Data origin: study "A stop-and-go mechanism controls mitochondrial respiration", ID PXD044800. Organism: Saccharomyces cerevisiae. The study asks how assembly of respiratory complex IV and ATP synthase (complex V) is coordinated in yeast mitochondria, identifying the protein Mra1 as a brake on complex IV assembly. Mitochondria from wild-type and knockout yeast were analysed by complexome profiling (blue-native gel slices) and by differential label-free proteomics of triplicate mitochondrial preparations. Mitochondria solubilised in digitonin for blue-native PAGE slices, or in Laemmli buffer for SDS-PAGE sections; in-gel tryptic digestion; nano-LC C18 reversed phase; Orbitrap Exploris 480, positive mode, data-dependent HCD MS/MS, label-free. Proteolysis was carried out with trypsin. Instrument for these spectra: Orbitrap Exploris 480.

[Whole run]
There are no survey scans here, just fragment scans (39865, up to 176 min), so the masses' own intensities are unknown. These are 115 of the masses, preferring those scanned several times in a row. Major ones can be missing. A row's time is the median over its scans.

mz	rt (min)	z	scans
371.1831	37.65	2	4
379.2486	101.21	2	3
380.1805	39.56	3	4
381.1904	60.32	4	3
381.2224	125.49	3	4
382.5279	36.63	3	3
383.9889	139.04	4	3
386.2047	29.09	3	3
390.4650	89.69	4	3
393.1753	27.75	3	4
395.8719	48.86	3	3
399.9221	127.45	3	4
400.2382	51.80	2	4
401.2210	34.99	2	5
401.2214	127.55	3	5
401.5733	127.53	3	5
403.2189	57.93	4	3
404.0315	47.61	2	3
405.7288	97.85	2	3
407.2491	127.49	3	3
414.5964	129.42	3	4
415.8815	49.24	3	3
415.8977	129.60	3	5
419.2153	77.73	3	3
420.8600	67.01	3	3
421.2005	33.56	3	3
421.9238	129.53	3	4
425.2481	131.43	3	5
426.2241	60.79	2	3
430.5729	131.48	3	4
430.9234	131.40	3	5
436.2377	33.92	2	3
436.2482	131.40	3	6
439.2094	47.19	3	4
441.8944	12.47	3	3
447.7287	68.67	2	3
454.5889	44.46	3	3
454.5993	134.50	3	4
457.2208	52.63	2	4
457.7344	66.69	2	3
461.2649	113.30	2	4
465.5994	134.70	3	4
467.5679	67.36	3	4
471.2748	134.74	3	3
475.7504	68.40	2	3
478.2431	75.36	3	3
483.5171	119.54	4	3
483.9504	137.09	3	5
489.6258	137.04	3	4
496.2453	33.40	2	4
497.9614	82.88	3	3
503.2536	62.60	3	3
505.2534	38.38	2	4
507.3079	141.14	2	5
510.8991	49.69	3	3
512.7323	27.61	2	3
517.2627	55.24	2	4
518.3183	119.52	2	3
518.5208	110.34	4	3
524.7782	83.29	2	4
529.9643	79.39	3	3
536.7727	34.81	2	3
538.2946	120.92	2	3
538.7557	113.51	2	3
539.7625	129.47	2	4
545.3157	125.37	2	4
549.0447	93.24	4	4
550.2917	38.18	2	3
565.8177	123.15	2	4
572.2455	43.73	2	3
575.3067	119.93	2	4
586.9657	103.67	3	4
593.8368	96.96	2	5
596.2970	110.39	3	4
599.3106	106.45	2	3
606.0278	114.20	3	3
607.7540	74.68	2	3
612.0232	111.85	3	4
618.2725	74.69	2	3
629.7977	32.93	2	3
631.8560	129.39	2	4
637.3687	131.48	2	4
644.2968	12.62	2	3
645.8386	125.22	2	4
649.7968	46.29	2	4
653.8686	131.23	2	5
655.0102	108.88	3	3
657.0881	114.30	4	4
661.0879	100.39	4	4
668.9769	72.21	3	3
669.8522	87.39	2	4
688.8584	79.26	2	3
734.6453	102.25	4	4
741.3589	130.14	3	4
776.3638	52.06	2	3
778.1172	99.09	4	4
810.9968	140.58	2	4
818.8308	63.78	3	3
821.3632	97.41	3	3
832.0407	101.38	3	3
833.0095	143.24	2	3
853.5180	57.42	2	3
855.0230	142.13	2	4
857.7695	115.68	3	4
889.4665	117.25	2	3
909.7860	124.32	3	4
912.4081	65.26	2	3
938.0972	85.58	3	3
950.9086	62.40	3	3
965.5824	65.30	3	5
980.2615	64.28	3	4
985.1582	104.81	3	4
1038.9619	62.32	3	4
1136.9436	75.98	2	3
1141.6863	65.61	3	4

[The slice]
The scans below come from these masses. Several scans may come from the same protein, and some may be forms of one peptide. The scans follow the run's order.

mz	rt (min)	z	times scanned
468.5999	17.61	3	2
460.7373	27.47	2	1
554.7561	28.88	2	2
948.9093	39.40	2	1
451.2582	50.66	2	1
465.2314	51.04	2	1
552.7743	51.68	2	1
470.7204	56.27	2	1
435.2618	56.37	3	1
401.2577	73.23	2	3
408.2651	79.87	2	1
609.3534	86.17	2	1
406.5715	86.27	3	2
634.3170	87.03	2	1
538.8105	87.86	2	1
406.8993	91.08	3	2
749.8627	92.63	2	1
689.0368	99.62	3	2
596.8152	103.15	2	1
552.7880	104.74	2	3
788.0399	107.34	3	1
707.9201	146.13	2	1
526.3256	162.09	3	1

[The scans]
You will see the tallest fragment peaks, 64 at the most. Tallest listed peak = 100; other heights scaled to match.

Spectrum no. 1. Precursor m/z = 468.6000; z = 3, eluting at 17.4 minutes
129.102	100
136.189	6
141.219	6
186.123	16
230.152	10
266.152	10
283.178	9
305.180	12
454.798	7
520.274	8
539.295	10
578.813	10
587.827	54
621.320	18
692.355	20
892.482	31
Putative IDs:
- TKPK(cam)SIATNTGTK, probability 0.90
Protein: Prohibitin-1 (PHB1, P40961)
Assigned peaks:
129.10  y1-H2O
230.15  b2
283.18  internal PK(cam)
305.18  y3
520.27  y5
539.30  y10^2
578.81  b11^2
587.83  y11^2
621.32  y6
692.36  y7
892.48  y9

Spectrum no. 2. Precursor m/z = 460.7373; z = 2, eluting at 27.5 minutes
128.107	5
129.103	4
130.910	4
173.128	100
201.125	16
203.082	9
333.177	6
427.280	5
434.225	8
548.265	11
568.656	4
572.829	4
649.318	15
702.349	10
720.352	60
Putative IDs:
- SIATNTGT(fo)K, probability 0.80
- SIATNT(fo)GTK, probability 0.10
The fragments leave the site open.
Protein: Prohibitin-1 (PHB1, P40961)
Assigned peaks (best match):
129.10  y1-H2O
173.13  a2
201.13  b2
333.18  y3
434.23  y4
548.27  y5
649.32  y6
702.35  y7-H2O
720.35  y7

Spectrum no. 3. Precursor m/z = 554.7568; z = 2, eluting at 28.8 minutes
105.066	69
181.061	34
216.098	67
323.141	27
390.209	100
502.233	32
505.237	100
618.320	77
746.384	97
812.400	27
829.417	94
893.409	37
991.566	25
Putative IDs:
- SQM(ox)QLDSGAR, probability 0.99
Protein: Peroxisomal long-chain fatty acid import protein 2 (PXA1, P41909)
Assigned peaks:
216.10  b2
390.21  y4
502.23  y9-H2O^2
505.24  y5
618.32  y6
746.38  y7
829.42  y8-CH4SO
893.41  y8

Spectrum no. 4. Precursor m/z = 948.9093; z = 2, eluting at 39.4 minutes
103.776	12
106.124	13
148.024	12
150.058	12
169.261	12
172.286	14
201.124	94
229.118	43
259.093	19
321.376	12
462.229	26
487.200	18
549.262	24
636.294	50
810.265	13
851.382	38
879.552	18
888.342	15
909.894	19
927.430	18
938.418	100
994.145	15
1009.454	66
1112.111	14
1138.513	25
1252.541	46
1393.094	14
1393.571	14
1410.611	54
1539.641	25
Putative IDs:
- DIEEGTNEASSQSSSNNK, probability 0.99
Protein: Large ribosomal subunit protein mL50 (MRPL13, Q02204)
Assigned peaks:
201.12  a2
229.12  b2
259.09  internal EE
462.23  y4
487.20  b4
549.26  y5
636.29  y6
851.38  y8
938.42  y9
1009.45  y10
1252.54  y12
1393.57  y14-NH3
1410.61  y14
1539.64  y15

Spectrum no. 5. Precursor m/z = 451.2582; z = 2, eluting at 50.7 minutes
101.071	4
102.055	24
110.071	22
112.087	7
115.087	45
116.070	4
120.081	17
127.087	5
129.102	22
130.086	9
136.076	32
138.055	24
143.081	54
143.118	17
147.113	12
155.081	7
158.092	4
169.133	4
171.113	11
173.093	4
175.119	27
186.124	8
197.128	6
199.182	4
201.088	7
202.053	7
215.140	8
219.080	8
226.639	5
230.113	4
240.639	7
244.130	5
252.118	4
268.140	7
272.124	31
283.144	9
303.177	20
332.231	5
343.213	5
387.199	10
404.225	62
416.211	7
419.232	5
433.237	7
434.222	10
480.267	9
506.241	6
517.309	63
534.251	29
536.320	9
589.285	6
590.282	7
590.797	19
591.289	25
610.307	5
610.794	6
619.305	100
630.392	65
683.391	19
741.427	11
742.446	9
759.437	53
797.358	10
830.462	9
Putative IDs:
- AAELITQR, probability 0.99
Protein: Prohibitin-1 (PHB1, P40961)
Assigned peaks:
101.07  imm(Q)
102.06  imm(E)
112.09  imm(R-NH3)
115.09  a2
143.08  b2
158.09  y1-NH3
173.09  internal AE-CO
175.12  y1
197.13  internal IT-H2O
201.09  internal AE
215.14  internal IT
230.11  internal TQ
244.13  a3
272.12  b3
303.18  y2
387.20  y3-NH3
404.23  y3
517.31  y4
630.39  y5
741.43  y6-H2O
759.44  y6

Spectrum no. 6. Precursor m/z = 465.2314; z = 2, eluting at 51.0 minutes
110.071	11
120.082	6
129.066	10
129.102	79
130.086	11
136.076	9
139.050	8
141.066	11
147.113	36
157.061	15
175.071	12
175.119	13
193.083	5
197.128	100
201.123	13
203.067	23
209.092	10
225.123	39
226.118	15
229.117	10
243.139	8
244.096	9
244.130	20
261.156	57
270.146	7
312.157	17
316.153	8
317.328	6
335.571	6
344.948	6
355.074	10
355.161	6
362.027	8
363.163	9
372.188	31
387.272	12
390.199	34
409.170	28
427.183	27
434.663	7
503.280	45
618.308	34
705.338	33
Putative IDs:
- (pyro)-ELSDLENK, probability 0.75
- something unlisted, probability 0.25
Protein: Respiratory supercomplex factor 1, mitochondrial (RCF1, Q03713), if the peptide is right
Assigned peaks:
129.10  y1-H2O
130.09  y1-NH3
147.11  y1
175.07  internal SD-CO
197.13  a2
201.12  internal LS
203.07  internal SD
225.12  b2
229.12  internal DL
243.14  y4-H2O^2
244.13  y2-NH3
261.16  y2
312.16  b3
372.19  y3-H2O
390.20  y3
409.17  b4-H2O
427.18  b4
503.28  y4
618.31  y5
705.34  y6

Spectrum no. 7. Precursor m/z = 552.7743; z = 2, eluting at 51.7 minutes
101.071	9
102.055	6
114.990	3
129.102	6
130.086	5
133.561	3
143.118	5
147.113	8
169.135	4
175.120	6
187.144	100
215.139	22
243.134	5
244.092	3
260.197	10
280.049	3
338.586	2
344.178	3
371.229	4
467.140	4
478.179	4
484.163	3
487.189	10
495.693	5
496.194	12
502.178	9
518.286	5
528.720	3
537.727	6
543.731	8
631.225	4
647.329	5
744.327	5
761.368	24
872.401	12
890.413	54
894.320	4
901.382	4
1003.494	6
Putative IDs:
- TLENEEEIK, probability 0.99
Protein: Respiratory supercomplex factor 1, mitochondrial (RCF1, Q03713)
Assigned peaks:
102.06  imm(E)
129.10  y1-H2O
130.09  y1-NH3
147.11  y1
187.14  a2
215.14  b2
243.13  internal LE
244.09  internal EN
260.20  y2
344.18  b3
371.23  y3-H2O
502.18  internal ENEE
518.29  y4
647.33  y5
761.37  y6
872.40  y7-H2O
890.41  y7
1003.49  y8

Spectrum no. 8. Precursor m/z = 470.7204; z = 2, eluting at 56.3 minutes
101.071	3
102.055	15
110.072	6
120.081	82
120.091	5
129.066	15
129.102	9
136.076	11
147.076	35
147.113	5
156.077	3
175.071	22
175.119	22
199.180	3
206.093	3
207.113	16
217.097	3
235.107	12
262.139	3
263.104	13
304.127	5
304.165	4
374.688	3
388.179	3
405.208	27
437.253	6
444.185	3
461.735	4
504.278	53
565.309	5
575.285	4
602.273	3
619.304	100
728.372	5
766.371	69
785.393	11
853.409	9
Putative IDs:
- SSFDVTER, probability 0.99
Protein: Respiratory supercomplex factor 1, mitochondrial (RCF1, Q03713)
Assigned peaks:
102.06  imm(E)
120.08  imm(F)
147.08  a2
175.07  b2
175.12  y1
207.11  internal SF-CO
217.10  internal SF-H2O
235.11  internal SF
263.10  internal FD
304.13  b3-H2O
304.17  y2
374.69  y6-H2O^2
388.18  y3-NH3
405.21  y3
504.28  y4
602.27  y5-NH3
619.30  y5
766.37  y6
853.41  y7

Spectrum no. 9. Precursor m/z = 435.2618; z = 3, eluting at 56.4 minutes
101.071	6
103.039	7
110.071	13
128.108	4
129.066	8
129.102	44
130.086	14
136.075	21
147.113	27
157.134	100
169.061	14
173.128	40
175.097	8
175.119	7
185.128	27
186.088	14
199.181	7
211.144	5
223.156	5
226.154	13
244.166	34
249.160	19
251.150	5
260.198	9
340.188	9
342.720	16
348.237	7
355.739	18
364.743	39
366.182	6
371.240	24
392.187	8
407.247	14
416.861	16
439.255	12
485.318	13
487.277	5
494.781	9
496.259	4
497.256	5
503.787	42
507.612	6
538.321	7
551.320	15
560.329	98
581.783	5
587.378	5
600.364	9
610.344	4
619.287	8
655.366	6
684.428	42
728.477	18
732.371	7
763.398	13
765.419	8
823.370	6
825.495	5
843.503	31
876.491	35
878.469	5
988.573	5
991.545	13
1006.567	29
Putative IDs:
- AIIYDVRTKPK, probability 0.99
Protein: Prohibitin-1 (PHB1, P40961)
Assigned peaks:
129.10  y1-H2O
130.09  y1-NH3
136.08  imm(Y)
147.11  y1
157.13  a2
185.13  b2
226.15  y2-H2O
244.17  y2
355.74  y6-H2O^2
364.74  y6^2
485.32  internal VRTK
494.78  y8-H2O^2
503.79  y8^2
551.32  y9-H2O^2
560.33  y9^2
728.48  y6
825.50  y7-H2O
843.50  y7
1006.57  y8

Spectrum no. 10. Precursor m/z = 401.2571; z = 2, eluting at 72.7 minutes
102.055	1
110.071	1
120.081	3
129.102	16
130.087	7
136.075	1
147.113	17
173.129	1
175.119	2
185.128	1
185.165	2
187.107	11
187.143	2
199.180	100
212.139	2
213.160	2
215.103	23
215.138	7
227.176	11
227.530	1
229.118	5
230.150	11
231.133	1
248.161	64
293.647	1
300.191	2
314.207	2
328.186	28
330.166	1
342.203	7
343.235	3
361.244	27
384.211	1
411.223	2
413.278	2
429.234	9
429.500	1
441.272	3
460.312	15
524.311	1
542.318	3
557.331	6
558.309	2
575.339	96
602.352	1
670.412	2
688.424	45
Putative IDs:
- LIDVITK, probability 0.99
Protein: Prohibitin-1 (PHB1, P40961) (or a close relative)
Assigned peaks:
129.10  y1-H2O
130.09  y1-NH3
147.11  y1
185.17  internal VI-CO
187.11  internal DV-CO
187.14  internal IT-CO
199.18  a2
213.16  internal VI
215.10  internal DV
215.14  internal IT
227.18  b2
229.12  internal ID
230.15  y2-H2O
231.13  y2-NH3
248.16  y2
314.21  a3
328.19  internal IDV
342.20  b3
343.24  y3-H2O
361.24  y3
413.28  a4
429.23  internal DVIT
441.27  b4
460.31  y4
557.33  y5-H2O
558.31  y5-NH3
575.34  y5
670.41  y6-H2O
688.42  y6

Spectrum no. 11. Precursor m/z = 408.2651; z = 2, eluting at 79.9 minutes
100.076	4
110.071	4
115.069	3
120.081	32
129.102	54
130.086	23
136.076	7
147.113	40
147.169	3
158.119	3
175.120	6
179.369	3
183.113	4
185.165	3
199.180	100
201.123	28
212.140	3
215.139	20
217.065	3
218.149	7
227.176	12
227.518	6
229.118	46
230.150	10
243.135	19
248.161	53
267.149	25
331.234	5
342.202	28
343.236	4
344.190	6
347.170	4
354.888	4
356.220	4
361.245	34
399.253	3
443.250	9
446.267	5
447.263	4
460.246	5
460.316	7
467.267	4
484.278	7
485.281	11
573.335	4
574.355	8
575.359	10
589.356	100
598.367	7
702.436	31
Putative IDs: unidentified

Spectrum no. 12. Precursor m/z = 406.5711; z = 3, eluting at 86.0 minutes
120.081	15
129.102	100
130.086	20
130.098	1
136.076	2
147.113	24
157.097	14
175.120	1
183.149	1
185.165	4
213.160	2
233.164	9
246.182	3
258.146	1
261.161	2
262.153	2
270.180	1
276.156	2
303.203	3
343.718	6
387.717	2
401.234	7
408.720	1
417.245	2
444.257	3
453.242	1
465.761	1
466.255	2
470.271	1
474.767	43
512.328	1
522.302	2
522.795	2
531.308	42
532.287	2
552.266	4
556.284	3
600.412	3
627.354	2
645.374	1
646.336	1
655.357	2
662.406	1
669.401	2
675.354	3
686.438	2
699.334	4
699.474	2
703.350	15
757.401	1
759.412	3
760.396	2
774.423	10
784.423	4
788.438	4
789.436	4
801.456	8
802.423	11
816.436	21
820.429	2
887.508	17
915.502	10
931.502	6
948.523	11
Putative IDs:
- GVIFDRINGVK, probability 0.99
Protein: Prohibitin-1 (PHB1, P40961)
Assigned peaks:
120.08  imm(F)
129.10  a2
130.09  y1-NH3
147.11  y1
157.10  b2
185.17  internal VI-CO
213.16  internal VI
233.16  internal IF-CO
246.18  y2
261.16  internal IF
270.18  b3
303.20  y3
343.72  y6^2
401.23  b7^2
417.25  b4
465.76  y8-H2O^2
466.26  y8-NH3^2
474.77  y8^2
522.30  y9-H2O^2
522.80  y9-NH3^2
531.31  y9^2
532.29  internal IFDR
669.40  y6-NH3
686.44  y6
784.42  b7-NH3
801.46  b7
887.51  a8
915.50  b8
931.50  y8-NH3
948.52  y8

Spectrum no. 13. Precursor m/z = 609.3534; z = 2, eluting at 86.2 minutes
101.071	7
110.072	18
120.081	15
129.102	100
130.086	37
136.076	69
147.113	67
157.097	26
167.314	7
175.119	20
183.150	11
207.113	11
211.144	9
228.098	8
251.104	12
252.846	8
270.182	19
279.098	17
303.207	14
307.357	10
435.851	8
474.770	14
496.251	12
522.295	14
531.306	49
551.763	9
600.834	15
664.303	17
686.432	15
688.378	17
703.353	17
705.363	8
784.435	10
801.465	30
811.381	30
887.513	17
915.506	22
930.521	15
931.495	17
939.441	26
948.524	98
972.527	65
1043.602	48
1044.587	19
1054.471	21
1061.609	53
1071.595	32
Same neutral mass as scan 12, in a different charge state and at about the same time. Recurring here: that scan's b7, b8, y1, y3, y6, y8, y8^2 and y9^2.
Putative IDs:
- GVIFDRINGVK, probability 0.99
Protein: Prohibitin-1 (PHB1, P40961)
Assigned peaks:
120.08  imm(F)
129.10  a2
130.09  y1-NH3
147.11  y1
157.10  b2
270.18  b3
303.21  y3
474.77  y8^2
531.31  y9^2
600.83  precursor-NH3^2
686.43  y6
688.38  b6
784.44  b7-NH3
801.47  b7
887.51  a8
915.51  b8
930.52  y8-H2O
931.50  y8-NH3
948.52  y8
972.53  b9
1043.60  y9-H2O
1044.59  y9-NH3
1061.61  y9
1071.60  b10

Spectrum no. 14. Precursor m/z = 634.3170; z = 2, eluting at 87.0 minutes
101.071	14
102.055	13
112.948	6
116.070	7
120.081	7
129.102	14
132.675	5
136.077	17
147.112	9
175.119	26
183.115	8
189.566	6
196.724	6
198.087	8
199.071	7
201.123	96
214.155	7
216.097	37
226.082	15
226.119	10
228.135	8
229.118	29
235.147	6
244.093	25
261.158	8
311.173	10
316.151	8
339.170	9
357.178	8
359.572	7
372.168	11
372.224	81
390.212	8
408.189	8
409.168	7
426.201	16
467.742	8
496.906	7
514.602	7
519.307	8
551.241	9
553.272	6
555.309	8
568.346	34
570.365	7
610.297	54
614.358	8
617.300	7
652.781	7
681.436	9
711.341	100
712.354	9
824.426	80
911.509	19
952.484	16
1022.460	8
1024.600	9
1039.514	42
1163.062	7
Putative IDs:
- DISQLTGYTNR, probability 0.99
Protein: Peroxisomal long-chain fatty acid import protein 2 (PXA1, P41909)
Assigned peaks:
101.07  imm(Q)
136.08  imm(Y)
175.12  y1
198.09  internal SQ-H2O
201.12  a2
216.10  internal SQ
229.12  b2
316.15  b3
390.21  y3
426.20  b4-H2O
467.74  y8-H2O^2
553.27  y4
610.30  y5
711.34  y6
824.43  y7
952.48  y8
1039.51  y9

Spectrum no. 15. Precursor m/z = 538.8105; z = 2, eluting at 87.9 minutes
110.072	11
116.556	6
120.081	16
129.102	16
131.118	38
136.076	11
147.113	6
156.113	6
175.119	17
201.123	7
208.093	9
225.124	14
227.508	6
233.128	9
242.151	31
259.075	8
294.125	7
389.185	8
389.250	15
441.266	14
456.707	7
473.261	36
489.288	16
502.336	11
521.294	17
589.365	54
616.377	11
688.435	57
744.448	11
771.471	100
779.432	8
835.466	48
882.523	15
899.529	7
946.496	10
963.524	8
Putative IDs:
- LQM(ox)VSLTLR, probability 0.99
Protein: Prohibitin-1 (PHB1, P40961)
Assigned peaks:
175.12  y1
201.12  internal SL
225.12  b2-NH3
242.15  b2
389.19  b3
389.25  y3
473.26  y8-H2O^2
502.34  y4
589.37  y5
688.44  y6
771.47  y7-CH4SO
835.47  y7
899.53  y8-CH4SO
946.50  y8-NH3
963.52  y8

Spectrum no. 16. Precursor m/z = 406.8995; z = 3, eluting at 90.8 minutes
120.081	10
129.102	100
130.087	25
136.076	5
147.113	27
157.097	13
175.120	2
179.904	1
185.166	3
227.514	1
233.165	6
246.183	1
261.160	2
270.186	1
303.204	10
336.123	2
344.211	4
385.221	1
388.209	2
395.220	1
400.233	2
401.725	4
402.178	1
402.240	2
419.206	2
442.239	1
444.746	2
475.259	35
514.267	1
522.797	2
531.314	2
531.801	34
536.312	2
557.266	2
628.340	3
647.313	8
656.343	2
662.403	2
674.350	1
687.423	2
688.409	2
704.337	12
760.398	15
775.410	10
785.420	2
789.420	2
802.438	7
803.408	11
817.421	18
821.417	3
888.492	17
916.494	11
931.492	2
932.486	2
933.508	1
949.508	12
Compared with scan 13, this peptide measures about 0.98 Da heavier. Recurring here: that scan's b2, b3, y1 and y3. Shifted by that mass, divided by the ion's charge: that scan's b8 to 916.49, y6 to 687.42, y8 to 949.51, y8^2 to 475.26, y9^2 to 531.80.
Putative IDs:
- GVIFDRIN(deam)GVK, probability 0.90
Protein: Prohibitin-1 (PHB1, P40961)
Assigned peaks:
120.08  imm(F)
129.10  a2
130.09  y1-NH3
147.11  y1
157.10  b2
233.17  internal IF-CO
246.18  y2
261.16  internal IF
270.19  b3
303.20  y3
344.21  y6^2
385.22  internal DRI
401.73  y7^2
419.21  internal FDR
442.24  internal RIN(deam)G
475.26  y8^2
514.27  b5-H2O
522.80  y9-H2O^2
531.31  y5
531.80  y9^2
687.42  y6
785.42  y7-NH3
802.44  y7
888.49  a8
916.49  b8
931.49  y8-H2O
932.49  y8-NH3
949.51  y8

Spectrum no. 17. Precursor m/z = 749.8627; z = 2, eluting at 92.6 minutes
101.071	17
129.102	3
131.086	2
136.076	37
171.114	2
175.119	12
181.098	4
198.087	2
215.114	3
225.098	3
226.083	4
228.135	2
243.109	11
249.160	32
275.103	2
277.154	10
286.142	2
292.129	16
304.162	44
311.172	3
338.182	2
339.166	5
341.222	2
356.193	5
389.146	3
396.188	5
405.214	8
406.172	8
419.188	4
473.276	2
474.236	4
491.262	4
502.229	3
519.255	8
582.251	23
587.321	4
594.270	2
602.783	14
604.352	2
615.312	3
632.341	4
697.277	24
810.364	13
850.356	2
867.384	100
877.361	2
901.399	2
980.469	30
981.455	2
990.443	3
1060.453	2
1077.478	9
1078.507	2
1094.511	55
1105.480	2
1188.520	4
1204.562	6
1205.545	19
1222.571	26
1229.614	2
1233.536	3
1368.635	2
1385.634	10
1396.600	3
Putative IDs:
- IYQNLGLDYDER, probability 0.99
Protein: Prohibitin-1 (PHB1, P40961)
Assigned peaks:
101.07  imm(Q)
136.08  imm(Y)
171.11  internal LG
175.12  y1
215.11  internal QN-CO
228.14  internal NL
243.11  internal QN
249.16  a2
277.15  b2
286.14  internal GLD
292.13  internal YQ
304.16  y2
356.19  internal QNL
405.21  b3
406.17  internal YQN
419.19  y3
491.26  a4
502.23  b4-NH3
519.26  b4
582.25  y4
602.78  y10-H2O^2
615.31  b5-NH3
632.34  b5
697.28  y5
810.36  y6
850.36  y7-NH3
867.38  y7
980.47  y8
1077.48  y9-NH3
1094.51  y9
1204.56  y10-H2O
1205.55  y10-NH3
1222.57  y10
1385.63  y11

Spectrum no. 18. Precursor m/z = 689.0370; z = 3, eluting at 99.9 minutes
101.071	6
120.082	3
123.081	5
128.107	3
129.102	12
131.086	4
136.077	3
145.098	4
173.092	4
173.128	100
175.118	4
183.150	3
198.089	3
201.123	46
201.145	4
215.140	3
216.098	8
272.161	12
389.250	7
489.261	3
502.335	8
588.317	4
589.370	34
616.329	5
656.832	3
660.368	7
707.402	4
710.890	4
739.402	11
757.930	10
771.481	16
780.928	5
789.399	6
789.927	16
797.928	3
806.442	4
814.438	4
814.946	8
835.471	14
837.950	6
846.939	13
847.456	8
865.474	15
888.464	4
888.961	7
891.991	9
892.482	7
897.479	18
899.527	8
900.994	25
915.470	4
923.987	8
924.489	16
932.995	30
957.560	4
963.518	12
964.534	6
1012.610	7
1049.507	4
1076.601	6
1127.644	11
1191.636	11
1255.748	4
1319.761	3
Against scan 15, the neutral mass is about 988.48 Da heavier. The peaks in common include scan 15's y1, y3, y4, y5, y7 and y8.
Putative IDs:
- SIATNTGTKDLQM(ox)VSLTLR, probability 0.99
Protein: Prohibitin-1 (PHB1, P40961)
Assigned peaks:
101.07  imm(Q)
145.10  internal AT-CO
173.09  internal AT
173.13  a2
175.12  y1
201.12  b2
215.14  internal LT
216.10  internal TN
272.16  b3
389.25  y3
502.34  y4
589.37  y5
660.37  y11^2
707.40  y13-CH4SO^2
710.89  y12^2
739.40  y13^2
757.93  y14-CH4SO^2
780.93  y14-H2O^2
789.93  y14^2
814.95  y15-CH4SO^2
835.47  y7
837.95  y15-H2O^2
846.94  y15^2
865.47  y16-CH4SO^2
888.46  y16-H2O^2
888.96  y16-NH3^2
897.48  y16^2
899.53  y8-CH4SO
900.99  y17-CH4SO^2
923.99  y17-H2O^2
924.49  y17-NH3^2
933.00  y17^2
963.52  y8
1012.61  y9-CH4SO
1076.60  y9
1127.64  y10-CH4SO
1191.64  y10
1319.76  y11

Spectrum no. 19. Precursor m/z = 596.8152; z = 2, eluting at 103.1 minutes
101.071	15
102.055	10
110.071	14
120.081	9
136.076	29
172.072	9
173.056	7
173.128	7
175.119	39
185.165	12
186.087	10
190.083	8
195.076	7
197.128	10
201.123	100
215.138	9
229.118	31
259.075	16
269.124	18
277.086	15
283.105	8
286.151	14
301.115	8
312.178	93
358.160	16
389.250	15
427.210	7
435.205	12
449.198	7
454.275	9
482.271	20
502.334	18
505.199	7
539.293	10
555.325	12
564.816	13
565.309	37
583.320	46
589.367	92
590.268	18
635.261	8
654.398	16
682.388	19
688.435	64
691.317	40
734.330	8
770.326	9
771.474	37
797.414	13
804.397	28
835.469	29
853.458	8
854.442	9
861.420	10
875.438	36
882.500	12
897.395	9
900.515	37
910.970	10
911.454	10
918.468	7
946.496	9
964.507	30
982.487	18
Relative to scan 15, the neutral mass is about 116.01 Da heavier. Shared peaks include that scan's y1, y3, y4, y5, y6 and y7. Moved by the same mass: scan 15's b2 to 358.16 (b3 here), b3 to 505.20 (b4 here).
Putative IDs:
- DLQ(deam)M(ox)VSLTLR, probability 0.99
Protein: Prohibitin-1 (PHB1, P40961)
Assigned peaks:
175.12  y1
201.12  a2
229.12  b2
358.16  b3
389.25  y3
502.33  y4
505.20  b4
564.82  precursor-CH4SO^2
589.37  y5
688.44  y6
771.47  y7-CH4SO
835.47  y7
900.52  y8-CH4SO
946.50  y8-H2O
964.51  y8

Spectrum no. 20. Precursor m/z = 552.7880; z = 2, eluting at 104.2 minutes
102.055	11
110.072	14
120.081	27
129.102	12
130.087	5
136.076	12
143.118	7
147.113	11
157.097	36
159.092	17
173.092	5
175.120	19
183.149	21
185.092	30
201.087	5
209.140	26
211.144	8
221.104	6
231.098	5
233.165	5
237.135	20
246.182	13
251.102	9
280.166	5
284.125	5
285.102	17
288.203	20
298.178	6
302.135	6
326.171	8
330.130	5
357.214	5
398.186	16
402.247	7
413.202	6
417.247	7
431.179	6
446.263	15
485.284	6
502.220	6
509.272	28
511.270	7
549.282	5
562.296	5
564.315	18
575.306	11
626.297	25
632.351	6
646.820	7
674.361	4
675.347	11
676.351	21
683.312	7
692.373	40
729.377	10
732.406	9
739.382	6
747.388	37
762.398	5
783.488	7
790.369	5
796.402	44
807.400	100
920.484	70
Putative IDs:
- SPLDQFEIR, probability 0.99
Protein: ATP synthase subunit a (ATP6, P00854)
Assigned peaks:
102.06  imm(E)
120.08  imm(F)
157.10  a2
175.12  y1
183.15  internal PL-CO
185.09  b2
211.14  internal PL
280.17  b3-H2O
288.20  y2
298.18  b3
326.17  internal PLD
413.20  b4
417.25  y3
509.27  y8^2
564.32  y4
674.36  y5-H2O
675.35  y5-NH3
692.37  y5
790.37  y6-NH3
807.40  y6
920.48  y7

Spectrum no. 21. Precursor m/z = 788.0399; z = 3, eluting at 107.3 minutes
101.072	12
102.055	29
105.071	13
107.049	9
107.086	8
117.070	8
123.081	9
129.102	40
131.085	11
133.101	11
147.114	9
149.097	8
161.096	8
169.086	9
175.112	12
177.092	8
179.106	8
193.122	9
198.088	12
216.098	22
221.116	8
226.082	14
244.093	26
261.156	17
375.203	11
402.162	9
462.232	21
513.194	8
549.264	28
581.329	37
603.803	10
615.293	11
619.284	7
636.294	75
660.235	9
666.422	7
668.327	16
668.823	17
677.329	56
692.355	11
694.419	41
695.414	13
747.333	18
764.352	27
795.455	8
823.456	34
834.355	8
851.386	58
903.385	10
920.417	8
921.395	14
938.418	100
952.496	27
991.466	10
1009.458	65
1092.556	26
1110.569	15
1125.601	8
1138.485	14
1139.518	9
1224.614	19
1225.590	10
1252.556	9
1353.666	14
Against scan 4, the neutral mass is about 465.29 Da heavier. Shared peaks include scan 4's y4, y5, y6, y8, y9, y10 and y12. Shifted by that mass: that scan's b2 to 694.42 (b6 here), b4 to 952.50 (b8 here).
Putative IDs:
- (pyro)-QLIKDIEEGTNEASSQSSSNNK, probability 0.99
Protein: Large ribosomal subunit protein mL50 (MRPL13, Q02204)
Assigned peaks:
101.07  imm(Q)
102.06  imm(E)
129.10  y1-H2O
147.11  y1
198.09  internal TN-H2O
216.10  internal TN
226.08  internal NE-H2O
244.09  internal NE
261.16  y2
375.20  y3
402.16  internal EGTN
462.23  y4
549.26  y5
581.33  b5
603.80  b11-H2O^2
636.29  y6
666.42  a6
668.33  b12-H2O^2
668.82  b12-NH3^2
677.33  b12^2
694.42  b6
747.33  y7-NH3
764.35  y7
823.46  b7
834.36  y8-NH3
851.39  y8
920.42  y9-H2O
921.40  y9-NH3
938.42  y9
952.50  b8
1009.46  y10
1092.56  b10-H2O
1110.57  b10
1138.49  y11
1224.61  b11
1252.56  y12
1353.67  b12

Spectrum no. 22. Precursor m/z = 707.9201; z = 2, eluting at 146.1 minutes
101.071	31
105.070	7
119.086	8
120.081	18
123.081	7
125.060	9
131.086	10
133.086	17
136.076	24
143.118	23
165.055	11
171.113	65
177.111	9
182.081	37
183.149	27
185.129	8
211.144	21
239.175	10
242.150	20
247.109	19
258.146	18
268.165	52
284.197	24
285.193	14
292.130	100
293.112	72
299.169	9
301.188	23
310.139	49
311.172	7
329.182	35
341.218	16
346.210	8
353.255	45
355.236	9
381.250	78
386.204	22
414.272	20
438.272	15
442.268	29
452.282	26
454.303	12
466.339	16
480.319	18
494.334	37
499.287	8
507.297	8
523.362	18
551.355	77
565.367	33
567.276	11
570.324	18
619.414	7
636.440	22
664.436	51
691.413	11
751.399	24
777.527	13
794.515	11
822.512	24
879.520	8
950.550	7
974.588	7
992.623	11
Putative IDs:
- VALPIGIIASGIQY, probability 0.99
Protein: Prohibitin-1 (PHB1, P40961)
Assigned peaks:
101.07  imm(Q)
136.08  imm(Y)
143.12  a2
171.11  b2
182.08  y1
183.15  internal LP-CO
185.13  internal AL
211.14  internal LP
242.15  internal IQ
258.15  internal SGI
268.17  internal PIG
284.20  b3
292.13  y2-H2O
293.11  y2-NH3
310.14  y2
329.18  internal IASG
353.26  a4
355.24  internal GIIA
381.25  b4
386.20  internal SGIQ
466.34  a5
494.33  b5
523.36  a6
551.36  b6
565.37  internal PIGIIA
567.28  y5
636.44  a7
664.44  b7
751.40  y7
777.53  b8
992.62  b11

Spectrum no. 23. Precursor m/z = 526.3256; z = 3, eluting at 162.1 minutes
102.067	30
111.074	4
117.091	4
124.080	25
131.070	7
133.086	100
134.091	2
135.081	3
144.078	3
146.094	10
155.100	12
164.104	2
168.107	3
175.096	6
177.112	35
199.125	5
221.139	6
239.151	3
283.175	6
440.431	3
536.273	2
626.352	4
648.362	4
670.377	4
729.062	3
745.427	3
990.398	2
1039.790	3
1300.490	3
Putative IDs: not identified

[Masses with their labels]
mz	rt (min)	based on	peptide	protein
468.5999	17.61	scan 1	TKPK(cam)SIATNTGTK	PHB1
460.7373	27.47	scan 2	SIATNTGT(fo)K (site uncertain)	PHB1
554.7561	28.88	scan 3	SQM(ox)QLDSGAR	PXA1
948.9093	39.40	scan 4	DIEEGTNEASSQSSSNNK	MRPL13
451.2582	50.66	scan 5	AAELITQR	PHB1
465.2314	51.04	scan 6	(pyro)-ELSDLENK (uncertain)	RCF1, if the peptide is right
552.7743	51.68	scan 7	TLENEEEIK	RCF1
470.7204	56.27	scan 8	SSFDVTER	RCF1
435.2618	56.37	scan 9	AIIYDVRTKPK	PHB1
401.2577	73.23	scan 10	LIDVITK	PHB1 (or a close relative)
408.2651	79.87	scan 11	unlabelled	-
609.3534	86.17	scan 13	GVIFDRINGVK	PHB1
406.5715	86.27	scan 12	GVIFDRINGVK	PHB1
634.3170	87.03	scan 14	DISQLTGYTNR	PXA1
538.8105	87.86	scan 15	LQM(ox)VSLTLR	PHB1
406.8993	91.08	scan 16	GVIFDRIN(deam)GVK	PHB1
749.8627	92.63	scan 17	IYQNLGLDYDER	PHB1
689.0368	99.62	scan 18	SIATNTGTKDLQM(ox)VSLTLR	PHB1
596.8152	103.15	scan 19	DLQ(deam)M(ox)VSLTLR	PHB1
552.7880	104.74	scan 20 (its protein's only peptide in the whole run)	SPLDQFEIR	ATP6 (rests on one peptide)
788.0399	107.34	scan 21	(pyro)-QLIKDIEEGTNEASSQSSSNNK	MRPL13
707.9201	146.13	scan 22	VALPIGIIASGIQY	PHB1
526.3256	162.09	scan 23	unlabelled	-

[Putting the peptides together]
- Scans 1, 2, 5, 9, 10, 12, 13, 15, 16, 17, 18, 19 and 22: 11 peptides of Prohibitin-1 (PHB1, P40961). These scans cover residues 7-27, 38-48, 66-95, 108-119 and 138-145 of its 287 residues. 1 of the peptides could also come from a close relative.
- Scans 3 and 14: 2 peptides of Peroxisomal long-chain fatty acid import protein 2 (PXA1, P41909). These scans cover residues 111-120 and 508-518 of its 870 residues.
- Scans 4 and 21: 2 peptides of Large ribosomal subunit protein mL50 (MRPL13, Q02204). These scans cover residues 60-81 of its 264 residues.
- Scans 7 and 8: 2 peptides of Respiratory supercomplex factor 1, mitochondrial (RCF1, Q03713). These scans cover residues 6-13 and 135-143 of its 159 residues. Scan 6 may belong here too.